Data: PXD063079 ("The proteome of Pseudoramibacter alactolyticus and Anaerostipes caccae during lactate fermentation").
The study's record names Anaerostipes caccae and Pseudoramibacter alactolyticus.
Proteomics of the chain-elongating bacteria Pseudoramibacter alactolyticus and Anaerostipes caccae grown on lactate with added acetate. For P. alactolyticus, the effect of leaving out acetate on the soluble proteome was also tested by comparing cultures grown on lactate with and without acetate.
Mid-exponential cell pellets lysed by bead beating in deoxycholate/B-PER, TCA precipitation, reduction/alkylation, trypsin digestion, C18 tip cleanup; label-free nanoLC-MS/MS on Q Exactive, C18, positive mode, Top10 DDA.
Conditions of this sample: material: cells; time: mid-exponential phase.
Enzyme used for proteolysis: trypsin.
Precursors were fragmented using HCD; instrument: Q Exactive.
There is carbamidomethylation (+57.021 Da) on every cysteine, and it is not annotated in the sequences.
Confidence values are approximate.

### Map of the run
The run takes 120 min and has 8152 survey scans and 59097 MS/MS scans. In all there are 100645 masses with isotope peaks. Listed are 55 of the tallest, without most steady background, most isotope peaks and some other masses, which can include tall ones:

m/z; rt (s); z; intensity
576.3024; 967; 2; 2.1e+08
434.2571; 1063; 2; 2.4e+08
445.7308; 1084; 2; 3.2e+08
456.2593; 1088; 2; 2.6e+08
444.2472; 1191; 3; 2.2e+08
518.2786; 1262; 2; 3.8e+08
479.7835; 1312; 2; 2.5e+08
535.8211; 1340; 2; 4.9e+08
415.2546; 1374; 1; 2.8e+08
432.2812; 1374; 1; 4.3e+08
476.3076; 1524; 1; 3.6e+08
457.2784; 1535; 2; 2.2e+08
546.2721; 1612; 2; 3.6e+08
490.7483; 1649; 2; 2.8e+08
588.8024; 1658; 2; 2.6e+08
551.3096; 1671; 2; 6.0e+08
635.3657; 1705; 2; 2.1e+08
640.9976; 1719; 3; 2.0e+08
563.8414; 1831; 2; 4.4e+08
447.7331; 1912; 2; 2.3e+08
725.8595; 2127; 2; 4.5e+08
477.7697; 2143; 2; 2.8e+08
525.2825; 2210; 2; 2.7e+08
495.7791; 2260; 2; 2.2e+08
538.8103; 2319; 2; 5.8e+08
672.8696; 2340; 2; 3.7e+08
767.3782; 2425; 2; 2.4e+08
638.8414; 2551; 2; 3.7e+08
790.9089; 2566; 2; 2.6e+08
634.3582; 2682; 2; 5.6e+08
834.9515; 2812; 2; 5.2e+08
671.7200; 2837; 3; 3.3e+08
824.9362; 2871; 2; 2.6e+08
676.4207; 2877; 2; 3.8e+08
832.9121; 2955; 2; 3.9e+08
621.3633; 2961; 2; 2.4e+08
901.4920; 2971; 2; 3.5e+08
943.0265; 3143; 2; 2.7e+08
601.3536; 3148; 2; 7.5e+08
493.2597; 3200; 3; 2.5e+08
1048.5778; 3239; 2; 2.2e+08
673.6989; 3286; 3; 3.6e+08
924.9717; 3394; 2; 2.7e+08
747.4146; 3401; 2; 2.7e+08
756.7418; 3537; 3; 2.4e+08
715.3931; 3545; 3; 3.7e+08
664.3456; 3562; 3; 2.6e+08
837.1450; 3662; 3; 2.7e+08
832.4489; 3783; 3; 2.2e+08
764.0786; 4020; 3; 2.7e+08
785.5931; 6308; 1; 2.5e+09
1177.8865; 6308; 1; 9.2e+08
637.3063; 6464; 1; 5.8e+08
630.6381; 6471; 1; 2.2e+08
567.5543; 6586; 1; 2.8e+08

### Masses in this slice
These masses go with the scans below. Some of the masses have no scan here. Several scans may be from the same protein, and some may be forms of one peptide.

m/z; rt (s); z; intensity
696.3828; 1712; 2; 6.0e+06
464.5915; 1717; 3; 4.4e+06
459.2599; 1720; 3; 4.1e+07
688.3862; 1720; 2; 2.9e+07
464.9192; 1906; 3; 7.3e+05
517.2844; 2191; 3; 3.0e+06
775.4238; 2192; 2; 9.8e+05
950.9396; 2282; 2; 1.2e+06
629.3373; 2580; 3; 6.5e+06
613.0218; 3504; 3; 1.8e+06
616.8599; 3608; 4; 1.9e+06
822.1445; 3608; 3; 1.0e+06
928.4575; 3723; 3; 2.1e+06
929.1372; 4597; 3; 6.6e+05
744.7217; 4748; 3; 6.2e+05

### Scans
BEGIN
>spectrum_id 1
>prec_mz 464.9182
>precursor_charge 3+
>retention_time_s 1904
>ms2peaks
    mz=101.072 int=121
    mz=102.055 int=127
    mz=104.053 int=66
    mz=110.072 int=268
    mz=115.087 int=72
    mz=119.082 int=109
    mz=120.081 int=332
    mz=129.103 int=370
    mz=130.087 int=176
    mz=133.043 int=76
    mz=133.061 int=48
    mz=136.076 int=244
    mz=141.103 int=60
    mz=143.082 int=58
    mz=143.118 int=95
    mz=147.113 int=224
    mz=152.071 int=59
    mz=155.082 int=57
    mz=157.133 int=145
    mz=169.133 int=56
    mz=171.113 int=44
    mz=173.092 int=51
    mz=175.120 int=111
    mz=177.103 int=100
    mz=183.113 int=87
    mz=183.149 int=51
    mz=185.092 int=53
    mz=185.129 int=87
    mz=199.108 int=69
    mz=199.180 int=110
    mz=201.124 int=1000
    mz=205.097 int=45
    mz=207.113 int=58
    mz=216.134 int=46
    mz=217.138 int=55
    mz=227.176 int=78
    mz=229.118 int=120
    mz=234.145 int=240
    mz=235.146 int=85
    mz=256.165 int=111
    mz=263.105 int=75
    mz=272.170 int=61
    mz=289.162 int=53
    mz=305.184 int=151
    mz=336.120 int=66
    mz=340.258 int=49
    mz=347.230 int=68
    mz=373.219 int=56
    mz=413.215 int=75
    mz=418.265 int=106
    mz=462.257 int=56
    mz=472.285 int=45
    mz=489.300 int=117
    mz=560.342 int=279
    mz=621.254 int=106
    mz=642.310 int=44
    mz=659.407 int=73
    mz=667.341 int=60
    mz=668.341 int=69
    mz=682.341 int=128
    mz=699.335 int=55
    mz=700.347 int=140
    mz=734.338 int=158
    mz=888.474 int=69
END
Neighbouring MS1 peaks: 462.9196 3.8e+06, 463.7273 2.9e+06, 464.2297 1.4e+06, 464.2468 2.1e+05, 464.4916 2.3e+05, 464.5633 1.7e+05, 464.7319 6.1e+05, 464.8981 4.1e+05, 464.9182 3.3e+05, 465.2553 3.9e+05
What each peak is: y1 at 147.113 | y2 at 234.145 | y3 at 305.184 | y4 at 418.265 | y5 at 489.300 | y6 at 560.342 | y7 at 659.407 | b5 at 621.254 | b6 at 734.338 | y1-H2O at 129.103 | y1-NH3 at 130.087 | y2-H2O at 216.134 | y4-NH3++ at 201.124 | internal AAI at 256.165 | imm E at 102.055 | imm M at 104.053
Candidate: M[Oxidation]N[Deamidated]KTELVAAIASK
Est. probability: 95%

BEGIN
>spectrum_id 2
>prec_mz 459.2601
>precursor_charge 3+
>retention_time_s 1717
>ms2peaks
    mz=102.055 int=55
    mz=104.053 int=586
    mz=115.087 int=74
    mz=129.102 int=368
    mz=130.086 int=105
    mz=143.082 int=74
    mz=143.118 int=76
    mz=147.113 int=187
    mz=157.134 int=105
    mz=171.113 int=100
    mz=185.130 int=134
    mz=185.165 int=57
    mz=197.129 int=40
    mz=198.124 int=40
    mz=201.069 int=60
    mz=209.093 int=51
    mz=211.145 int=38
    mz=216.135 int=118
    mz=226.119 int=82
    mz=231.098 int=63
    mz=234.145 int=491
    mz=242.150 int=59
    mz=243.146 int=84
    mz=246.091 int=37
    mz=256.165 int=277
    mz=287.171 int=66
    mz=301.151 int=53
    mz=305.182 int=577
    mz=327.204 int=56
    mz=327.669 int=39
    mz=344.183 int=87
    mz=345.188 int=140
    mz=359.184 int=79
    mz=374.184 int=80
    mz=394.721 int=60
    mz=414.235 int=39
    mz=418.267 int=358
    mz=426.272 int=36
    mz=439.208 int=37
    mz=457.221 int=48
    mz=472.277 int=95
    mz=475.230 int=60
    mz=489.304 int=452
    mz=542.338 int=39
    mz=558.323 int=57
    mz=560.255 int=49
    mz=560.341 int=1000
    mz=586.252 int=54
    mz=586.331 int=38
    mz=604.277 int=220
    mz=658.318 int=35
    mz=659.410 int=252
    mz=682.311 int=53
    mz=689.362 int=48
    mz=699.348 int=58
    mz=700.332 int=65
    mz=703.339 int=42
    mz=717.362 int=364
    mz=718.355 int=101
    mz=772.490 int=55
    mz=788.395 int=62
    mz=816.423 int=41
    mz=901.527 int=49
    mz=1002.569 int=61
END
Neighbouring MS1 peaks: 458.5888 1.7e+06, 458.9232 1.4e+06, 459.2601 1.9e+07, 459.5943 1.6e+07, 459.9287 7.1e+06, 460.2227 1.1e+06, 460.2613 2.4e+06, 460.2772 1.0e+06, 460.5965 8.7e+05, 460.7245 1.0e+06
Relative to scan 1, this peptide measures about 16.97 Da lighter. Recurring here: that scan's y1, y2, y3, y4, y5, y6 and y7. Moved by the same mass: that scan's b5 to 604.277, b6 to 717.362.
What each peak is: y1 at 147.113 | y2 at 234.145 | y3 at 305.182 | y4 at 418.267 | y5 at 489.304 | y6 at 560.341 | y7 at 659.410 | y8 at 772.490 | y9 at 901.527 | b2 at 246.091 | b3 at 374.184 | b4 at 475.230 | b5 at 604.277 | b6 at 717.362 | b6++ at 359.184 | b7 at 816.423 | y1-H2O at 129.102 | y1-NH3 at 130.086 | y2-H2O at 216.135 | y3-H2O at 287.171 | y5-NH3 at 472.277 | b4-H2O at 457.221 | b6-H2O at 699.348 | b6-NH3 at 700.332 | a6 at 689.362 | internal AA-CO at 115.087 | internal AA at 143.082 | internal VA-CO at 143.118 | internal AI-CO at 157.134 | internal VA at 171.113 | internal AI at 185.130 | internal TE at 231.098 | internal VAA at 242.150 | internal NK at 243.146 | internal AAI at 256.165 | internal AAIA at 327.204 | internal TEL at 344.183 | imm E at 102.055 | imm M at 104.053
Candidate: MNKTELVAAIASK
Est. probability: 99%

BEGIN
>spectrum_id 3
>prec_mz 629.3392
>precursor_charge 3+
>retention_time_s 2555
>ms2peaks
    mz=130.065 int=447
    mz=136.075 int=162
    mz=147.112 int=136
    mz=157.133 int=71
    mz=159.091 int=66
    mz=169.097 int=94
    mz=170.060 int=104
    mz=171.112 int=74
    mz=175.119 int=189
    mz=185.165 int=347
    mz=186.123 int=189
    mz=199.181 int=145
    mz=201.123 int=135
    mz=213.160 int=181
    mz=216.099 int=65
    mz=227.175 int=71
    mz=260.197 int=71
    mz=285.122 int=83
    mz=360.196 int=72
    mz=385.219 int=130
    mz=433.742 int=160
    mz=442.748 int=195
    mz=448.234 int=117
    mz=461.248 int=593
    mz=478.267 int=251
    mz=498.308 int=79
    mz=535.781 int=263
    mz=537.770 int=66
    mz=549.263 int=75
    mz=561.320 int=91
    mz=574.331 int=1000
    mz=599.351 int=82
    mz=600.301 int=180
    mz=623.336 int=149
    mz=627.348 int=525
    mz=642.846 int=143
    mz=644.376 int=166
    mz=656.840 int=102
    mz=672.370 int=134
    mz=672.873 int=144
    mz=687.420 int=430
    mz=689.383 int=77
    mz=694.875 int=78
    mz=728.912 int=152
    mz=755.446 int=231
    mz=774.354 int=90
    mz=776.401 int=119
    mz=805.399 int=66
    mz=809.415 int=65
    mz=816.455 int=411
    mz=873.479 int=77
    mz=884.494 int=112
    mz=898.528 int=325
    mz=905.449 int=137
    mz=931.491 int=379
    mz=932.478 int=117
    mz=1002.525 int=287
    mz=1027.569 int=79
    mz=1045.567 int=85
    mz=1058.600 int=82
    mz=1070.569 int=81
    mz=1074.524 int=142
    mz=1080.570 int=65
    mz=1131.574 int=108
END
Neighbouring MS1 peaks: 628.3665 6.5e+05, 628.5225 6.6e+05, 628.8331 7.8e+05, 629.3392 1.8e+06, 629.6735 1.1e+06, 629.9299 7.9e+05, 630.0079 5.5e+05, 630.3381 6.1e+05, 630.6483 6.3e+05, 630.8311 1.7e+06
What each peak is: y1 at 175.119 | y4 at 461.248 | y5 at 574.331 | y6 at 687.420 | y7 at 816.455 | y8 at 931.491 | y9 at 1002.525 | y10 at 1131.574 | b3 at 385.219 | b4 at 498.308 | b5 at 627.348 | b6 at 755.446 | b7 at 884.494 | b7++ at 442.748 | b8++ at 478.267 | b9 at 1070.569 | b9++ at 535.781 | b10++ at 600.301 | b11++ at 656.840 | b7-H2O++ at 433.742 | a5 at 599.351 | parent-H2O+++ at 623.336 | internal IL-CO at 199.181 | internal LS at 201.123 | internal SQ at 216.099 | internal IL at 227.175
Candidate: IRDIEKEADEILSQAR
Est. probability: 99%

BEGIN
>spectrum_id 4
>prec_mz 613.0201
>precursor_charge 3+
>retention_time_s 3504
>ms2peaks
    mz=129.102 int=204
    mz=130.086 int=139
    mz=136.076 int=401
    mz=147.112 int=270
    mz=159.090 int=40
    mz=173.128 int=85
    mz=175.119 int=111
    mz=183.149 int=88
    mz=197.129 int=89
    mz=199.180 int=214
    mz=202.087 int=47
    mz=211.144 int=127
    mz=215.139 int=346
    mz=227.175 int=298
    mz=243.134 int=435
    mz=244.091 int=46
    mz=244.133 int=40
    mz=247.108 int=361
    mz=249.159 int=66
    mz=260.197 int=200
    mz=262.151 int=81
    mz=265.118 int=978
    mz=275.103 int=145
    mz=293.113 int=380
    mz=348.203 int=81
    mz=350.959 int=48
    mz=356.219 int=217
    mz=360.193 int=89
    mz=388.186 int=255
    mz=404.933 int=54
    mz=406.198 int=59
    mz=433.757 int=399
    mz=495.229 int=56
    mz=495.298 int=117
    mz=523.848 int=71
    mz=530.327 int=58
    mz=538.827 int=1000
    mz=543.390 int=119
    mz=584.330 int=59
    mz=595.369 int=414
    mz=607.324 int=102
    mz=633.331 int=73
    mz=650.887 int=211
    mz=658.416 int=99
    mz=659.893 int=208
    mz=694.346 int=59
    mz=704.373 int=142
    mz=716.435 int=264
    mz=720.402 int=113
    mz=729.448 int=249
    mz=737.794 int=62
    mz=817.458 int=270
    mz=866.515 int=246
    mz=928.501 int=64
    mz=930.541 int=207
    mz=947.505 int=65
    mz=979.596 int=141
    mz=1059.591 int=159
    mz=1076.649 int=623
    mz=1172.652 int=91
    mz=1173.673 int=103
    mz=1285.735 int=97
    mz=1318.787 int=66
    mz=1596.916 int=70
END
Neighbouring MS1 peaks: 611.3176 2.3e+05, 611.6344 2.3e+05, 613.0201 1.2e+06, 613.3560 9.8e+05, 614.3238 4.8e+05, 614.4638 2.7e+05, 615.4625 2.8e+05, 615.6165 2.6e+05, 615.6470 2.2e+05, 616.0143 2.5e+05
What each peak is: y1 at 147.112 | y2 at 260.197 | y5 at 543.390 | y6 at 658.416 | y7 at 729.448 | y8 at 866.515 | y8++ at 433.757 | y9 at 979.596 | y10 at 1076.649 | y10++ at 538.827 | y11++ at 595.369 | y12 at 1318.787 | y12++ at 659.893 | y13++ at 716.435 | b2 at 293.113 | b3 at 406.198 | y1-H2O at 129.102 | y1-NH3 at 130.086 | y7-H2O++ at 356.219 | y12-H2O++ at 650.887 | b2-H2O at 275.103 | b3-H2O at 388.186 | a2 at 265.118 | internal LP-CO at 183.149 | internal LL-CO at 199.180 | internal LP at 211.144 | internal LE-CO at 215.139 | internal LL at 227.175 | internal LE at 243.134 | internal PLH at 348.203 | imm Y at 136.076
Candidate: EYLLELPLHADVALIK
Est. probability: 99%

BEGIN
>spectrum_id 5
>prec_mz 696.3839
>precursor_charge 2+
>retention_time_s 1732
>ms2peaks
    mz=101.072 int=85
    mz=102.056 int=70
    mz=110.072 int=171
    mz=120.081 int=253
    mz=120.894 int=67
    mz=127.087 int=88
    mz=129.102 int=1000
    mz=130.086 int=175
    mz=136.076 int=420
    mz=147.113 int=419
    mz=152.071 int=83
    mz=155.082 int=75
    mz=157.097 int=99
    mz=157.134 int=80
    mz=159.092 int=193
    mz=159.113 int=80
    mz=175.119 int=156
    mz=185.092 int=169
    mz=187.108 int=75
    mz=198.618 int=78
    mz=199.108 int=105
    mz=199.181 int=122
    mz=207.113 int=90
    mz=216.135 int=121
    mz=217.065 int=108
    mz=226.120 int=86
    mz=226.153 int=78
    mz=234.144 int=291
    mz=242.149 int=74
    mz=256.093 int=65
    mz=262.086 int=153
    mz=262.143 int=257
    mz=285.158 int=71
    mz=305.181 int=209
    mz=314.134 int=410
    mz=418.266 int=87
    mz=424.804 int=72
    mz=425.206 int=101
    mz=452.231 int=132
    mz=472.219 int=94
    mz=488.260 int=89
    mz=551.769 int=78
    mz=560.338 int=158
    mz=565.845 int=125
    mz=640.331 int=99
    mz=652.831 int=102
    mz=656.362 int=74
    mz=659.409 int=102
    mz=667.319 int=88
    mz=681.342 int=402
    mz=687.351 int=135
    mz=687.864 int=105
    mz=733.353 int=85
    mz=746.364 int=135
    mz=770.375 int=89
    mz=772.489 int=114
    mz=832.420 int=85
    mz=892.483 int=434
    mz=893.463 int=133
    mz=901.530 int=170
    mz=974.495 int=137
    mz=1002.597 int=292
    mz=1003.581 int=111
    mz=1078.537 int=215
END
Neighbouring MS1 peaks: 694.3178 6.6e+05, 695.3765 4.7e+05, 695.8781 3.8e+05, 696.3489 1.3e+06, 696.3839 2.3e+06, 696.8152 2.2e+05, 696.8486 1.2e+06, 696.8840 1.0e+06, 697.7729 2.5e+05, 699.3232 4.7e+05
Against scan 1, the neutral mass is about 0.98 Da lighter. Shared peaks include scan 1's y1, y2, y3, y4, y6 and y7. Moved by the same mass: scan 1's b6 to 733.353.
What each peak is: y1 at 147.113 | y2 at 234.144 | y3 at 305.181 | y4 at 418.266 | y6 at 560.338 | y7 at 659.409 | y8 at 772.489 | y9 at 901.530 | y10 at 1002.597 | y11++ at 565.845 | b2 at 262.086 | b6 at 733.353 | b7 at 832.420 | b8++ at 452.231 | b9 at 974.495 | y1-H2O at 129.102 | y1-NH3 at 130.086 | y2-H2O at 216.135 | parent-NH3++ at 687.864 | internal VAA at 242.149 | imm E at 102.056
Candidate: M[Oxidation]NKTELVAAIASK
Est. probability: 99%

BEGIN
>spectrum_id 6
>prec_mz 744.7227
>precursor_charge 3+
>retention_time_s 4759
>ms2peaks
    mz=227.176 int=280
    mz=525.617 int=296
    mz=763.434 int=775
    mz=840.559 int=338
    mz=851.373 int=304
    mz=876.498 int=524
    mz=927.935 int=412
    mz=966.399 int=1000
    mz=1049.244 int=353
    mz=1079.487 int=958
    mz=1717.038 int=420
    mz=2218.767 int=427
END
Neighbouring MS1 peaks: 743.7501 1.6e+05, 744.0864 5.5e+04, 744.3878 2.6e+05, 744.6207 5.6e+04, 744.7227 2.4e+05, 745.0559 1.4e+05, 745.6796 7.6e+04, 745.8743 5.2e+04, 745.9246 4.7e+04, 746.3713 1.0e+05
What each peak is: y6 at 763.434 | b7 at 851.373 | b8 at 966.399 | b9 at 1079.487 | b15-H2O++ at 927.935 | internal LI at 227.176
Candidate: NHYTTAYDLYLIFQELVK isolated at M+1
Est. probability: 60%

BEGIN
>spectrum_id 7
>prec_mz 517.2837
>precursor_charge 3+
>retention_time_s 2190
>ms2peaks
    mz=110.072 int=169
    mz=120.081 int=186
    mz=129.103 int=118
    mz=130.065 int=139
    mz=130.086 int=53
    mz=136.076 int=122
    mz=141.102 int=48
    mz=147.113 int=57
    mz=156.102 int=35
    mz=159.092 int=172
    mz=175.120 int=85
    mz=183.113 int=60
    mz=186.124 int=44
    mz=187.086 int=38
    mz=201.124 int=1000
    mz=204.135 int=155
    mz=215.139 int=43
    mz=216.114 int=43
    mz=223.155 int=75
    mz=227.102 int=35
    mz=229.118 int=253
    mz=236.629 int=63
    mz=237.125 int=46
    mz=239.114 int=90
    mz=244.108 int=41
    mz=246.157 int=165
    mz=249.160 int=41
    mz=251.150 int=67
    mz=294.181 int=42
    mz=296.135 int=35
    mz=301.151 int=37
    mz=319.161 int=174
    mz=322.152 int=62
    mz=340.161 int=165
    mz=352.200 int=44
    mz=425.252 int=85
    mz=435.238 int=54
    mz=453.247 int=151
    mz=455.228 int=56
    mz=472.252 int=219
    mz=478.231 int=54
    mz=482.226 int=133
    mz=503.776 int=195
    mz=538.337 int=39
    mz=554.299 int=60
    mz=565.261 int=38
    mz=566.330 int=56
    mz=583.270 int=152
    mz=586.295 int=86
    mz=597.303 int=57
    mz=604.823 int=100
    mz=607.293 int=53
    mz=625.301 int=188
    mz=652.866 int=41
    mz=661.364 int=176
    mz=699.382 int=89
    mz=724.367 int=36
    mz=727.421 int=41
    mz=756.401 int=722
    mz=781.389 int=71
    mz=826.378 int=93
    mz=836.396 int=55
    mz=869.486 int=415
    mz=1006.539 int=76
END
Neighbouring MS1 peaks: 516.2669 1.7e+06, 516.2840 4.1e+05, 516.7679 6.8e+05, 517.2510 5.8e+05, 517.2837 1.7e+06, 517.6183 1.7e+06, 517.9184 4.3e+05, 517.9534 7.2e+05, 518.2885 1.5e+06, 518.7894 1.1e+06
What each peak is: y1 at 175.120 | y2 at 246.157 | y4 at 472.252 | y4++ at 236.629 | y5 at 586.295 | y6 at 699.382 | y7 at 756.401 | y8 at 869.486 | y9 at 1006.539 | y9++ at 503.776 | y10++ at 554.299 | y11++ at 604.823 | y12++ at 661.364 | b2 at 229.118 | y4-NH3 at 455.228 | a2 at 201.124 | internal IT at 215.139 | internal HI-CO at 223.155 | internal PE at 227.102 | internal TH at 239.114 | internal HI at 251.150 | internal TTH-H2O at 322.152 | internal TTH at 340.161 | internal THI at 352.200 | internal ITTH at 453.247 | imm H at 110.072
Candidate: DLITTHIGLNPEAR
Est. probability: 99%

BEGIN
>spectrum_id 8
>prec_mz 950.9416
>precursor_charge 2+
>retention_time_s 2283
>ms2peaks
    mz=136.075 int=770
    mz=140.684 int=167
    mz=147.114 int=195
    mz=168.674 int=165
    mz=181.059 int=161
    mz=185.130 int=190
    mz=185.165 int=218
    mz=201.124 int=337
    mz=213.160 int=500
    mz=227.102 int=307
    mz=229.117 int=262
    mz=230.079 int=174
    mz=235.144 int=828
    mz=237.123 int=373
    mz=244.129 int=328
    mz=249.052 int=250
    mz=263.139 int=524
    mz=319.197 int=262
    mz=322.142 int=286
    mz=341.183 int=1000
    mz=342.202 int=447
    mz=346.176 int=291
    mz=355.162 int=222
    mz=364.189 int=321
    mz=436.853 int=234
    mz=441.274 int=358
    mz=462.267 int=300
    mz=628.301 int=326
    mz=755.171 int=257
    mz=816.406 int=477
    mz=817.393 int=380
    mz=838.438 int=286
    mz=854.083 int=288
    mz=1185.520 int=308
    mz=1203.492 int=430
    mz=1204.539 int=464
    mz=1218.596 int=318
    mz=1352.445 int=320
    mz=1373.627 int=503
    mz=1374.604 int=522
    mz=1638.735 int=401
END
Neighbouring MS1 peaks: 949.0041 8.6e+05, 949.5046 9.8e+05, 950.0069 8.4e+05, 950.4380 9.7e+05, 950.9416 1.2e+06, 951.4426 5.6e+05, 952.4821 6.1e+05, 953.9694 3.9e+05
What each peak is: no assignments
Candidate: unassigned

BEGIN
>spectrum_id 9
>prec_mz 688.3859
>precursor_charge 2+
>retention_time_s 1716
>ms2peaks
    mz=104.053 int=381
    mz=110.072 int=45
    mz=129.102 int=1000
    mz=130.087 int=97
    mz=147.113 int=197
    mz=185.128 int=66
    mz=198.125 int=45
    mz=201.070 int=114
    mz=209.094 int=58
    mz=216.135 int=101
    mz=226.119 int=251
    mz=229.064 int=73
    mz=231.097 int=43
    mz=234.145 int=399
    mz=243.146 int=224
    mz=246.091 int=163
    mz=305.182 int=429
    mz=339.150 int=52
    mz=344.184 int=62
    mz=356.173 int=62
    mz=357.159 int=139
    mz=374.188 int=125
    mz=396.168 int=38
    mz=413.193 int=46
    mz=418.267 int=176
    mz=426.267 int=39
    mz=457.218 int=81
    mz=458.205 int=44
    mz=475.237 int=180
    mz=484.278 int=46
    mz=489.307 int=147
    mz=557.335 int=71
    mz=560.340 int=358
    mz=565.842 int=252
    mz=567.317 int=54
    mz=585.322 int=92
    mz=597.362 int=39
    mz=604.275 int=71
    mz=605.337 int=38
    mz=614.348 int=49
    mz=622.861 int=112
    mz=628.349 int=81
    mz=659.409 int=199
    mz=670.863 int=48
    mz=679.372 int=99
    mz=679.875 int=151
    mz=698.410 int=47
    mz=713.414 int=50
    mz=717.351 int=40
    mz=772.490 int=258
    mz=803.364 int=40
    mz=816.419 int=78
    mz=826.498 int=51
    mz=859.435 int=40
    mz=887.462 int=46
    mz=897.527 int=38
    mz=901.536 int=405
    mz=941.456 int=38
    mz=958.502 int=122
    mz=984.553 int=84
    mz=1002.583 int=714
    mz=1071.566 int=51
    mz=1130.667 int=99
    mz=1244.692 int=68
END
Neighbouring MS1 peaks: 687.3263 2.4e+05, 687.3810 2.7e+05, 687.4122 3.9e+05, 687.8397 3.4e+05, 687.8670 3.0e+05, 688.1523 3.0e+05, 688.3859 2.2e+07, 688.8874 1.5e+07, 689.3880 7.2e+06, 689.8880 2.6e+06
Same neutral mass as scan 2, at another charge and at about the same time. Recurring here: scan 2's y2, y3, y4, y5, y6, y7, y8 and y9.
What each peak is: y1 at 147.113 | y2 at 234.145 | y3 at 305.182 | y4 at 418.267 | y5 at 489.307 | y6 at 560.340 | y7 at 659.409 | y8 at 772.490 | y9 at 901.536 | y10 at 1002.583 | y11 at 1130.667 | y11++ at 565.842 | y12++ at 622.861 | b2 at 246.091 | b3 at 374.188 | b4 at 475.237 | b5 at 604.275 | b6 at 717.351 | b7 at 816.419 | b8 at 887.462 | b9 at 958.502 | b10 at 1071.566 | y1-H2O at 129.102 | y1-NH3 at 130.087 | y2-H2O at 216.135 | y10-H2O at 984.553 | y11-NH3++ at 557.335 | y12-NH3++ at 614.348 | b2-NH3 at 229.064 | b3-H2O at 356.173 | b3-NH3 at 357.159 | b4-H2O at 457.218 | b4-NH3 at 458.205 | parent-H2O++ at 679.372 | parent-NH3++ at 679.875 | internal AI at 185.128 | internal TE at 231.097 | internal NK at 243.146 | internal TEL at 344.184 | imm M at 104.053
Candidate: MNKTELVAAIASK
Est. probability: 99%

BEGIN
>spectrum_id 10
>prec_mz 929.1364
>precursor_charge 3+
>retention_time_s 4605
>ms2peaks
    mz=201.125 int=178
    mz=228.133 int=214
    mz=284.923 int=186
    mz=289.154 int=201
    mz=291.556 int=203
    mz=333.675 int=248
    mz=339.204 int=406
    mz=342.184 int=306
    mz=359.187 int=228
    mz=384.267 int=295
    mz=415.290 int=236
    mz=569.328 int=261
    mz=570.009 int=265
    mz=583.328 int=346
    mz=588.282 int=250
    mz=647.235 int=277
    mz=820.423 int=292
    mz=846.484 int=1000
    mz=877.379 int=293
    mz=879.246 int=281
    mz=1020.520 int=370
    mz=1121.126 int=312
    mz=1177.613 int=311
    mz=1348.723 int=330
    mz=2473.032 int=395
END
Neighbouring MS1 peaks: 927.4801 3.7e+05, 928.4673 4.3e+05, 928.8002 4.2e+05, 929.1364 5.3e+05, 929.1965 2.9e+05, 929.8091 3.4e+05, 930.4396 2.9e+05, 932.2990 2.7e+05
What each peak is: no assignments
Candidate: unassigned

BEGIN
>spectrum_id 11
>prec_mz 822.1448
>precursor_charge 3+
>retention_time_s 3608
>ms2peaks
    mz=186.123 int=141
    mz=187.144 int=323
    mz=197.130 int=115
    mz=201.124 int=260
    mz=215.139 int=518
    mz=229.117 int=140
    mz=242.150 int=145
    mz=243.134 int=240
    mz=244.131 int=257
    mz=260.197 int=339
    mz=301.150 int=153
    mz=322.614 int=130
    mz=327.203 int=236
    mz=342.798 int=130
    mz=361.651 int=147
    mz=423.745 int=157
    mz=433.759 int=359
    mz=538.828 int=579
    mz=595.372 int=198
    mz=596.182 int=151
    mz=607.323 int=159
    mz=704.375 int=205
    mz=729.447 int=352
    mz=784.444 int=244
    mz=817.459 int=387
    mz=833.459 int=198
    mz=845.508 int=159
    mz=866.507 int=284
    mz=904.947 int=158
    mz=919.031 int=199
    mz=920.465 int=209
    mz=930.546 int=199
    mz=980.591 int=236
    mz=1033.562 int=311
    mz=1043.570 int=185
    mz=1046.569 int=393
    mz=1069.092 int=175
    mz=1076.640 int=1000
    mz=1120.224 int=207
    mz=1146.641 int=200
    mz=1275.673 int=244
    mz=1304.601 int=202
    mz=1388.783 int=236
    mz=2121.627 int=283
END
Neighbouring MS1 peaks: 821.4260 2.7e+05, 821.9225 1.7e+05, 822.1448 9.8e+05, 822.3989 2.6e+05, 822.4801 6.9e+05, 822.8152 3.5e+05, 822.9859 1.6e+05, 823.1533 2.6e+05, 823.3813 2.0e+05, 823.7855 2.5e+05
Relative to scan 4, the neutral mass is about 627.37 Da heavier. Recurring here: that scan's y2, y7, y8, y8++, y10, y10++ and y11++. Moved by the same mass: scan 4's b3 to 1033.562 (b9 here).
What each peak is: y2 at 260.197 | y3++ at 187.144 | y7 at 729.447 | y8 at 866.507 | y8++ at 433.759 | y10 at 1076.640 | y10++ at 538.828 | y11++ at 595.372 | y16++ at 919.031 | y19++ at 1069.092 | y21+++ at 784.444 | b2 at 215.139 | b8 at 920.465 | b9 at 1033.562 | b10 at 1146.641 | b11 at 1275.673 | b12 at 1388.783 | b19++ at 1046.569 | y15-H2O++ at 845.508 | b2-H2O at 197.130 | internal GK at 186.123 | internal ID-CO at 201.124 | internal ID at 229.117 | internal LE at 243.134 | internal DGK at 301.150
Candidate: LTIDGKEYLLELPLHADVALIK
Est. probability: 99%

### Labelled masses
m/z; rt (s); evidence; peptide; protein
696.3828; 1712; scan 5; M[Oxidation]NKTELVAAIASK; hup
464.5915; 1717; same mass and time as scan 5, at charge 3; M[Oxidation]NKTELVAAIASK; hup
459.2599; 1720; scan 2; MNKTELVAAIASK; hup
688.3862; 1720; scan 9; MNKTELVAAIASK; hup
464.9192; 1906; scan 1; M[Oxidation]N[Deamidated]KTELVAAIASK; hup
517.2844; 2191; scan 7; DLITTHIGLNPEAR; CoA transferase (B0MIM0)
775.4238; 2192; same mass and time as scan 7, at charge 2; DLITTHIGLNPEAR; CoA transferase (B0MIM0)
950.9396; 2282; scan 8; unknown; -
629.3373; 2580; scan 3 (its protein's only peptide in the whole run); IRDIEKEADEILSQAR; atpF (rests on one peptide)
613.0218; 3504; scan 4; EYLLELPLHADVALIK; CoA transferase (B0MIM0)
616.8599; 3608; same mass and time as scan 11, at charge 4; LTIDGKEYLLELPLHADVALIK; CoA transferase (B0MIM0)
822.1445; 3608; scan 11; LTIDGKEYLLELPLHADVALIK; CoA transferase (B0MIM0)
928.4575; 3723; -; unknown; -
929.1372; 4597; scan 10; unknown; -
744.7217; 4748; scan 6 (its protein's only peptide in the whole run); NHYTTAYDLYLIFQELVK isolated at M+1 (uncertain); Serine-type D-Ala-D-Ala carboxypeptidase (B0M9T6), if the peptide is right (rests on one peptide)

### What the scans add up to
- Scans 4, 7 and 11: 3 peptides of CoA transferase (ANACAC_03475, B0MIM0, Anaerostipes caccae). These scans cover residues 67-80 and 129-150 of its 234 residues.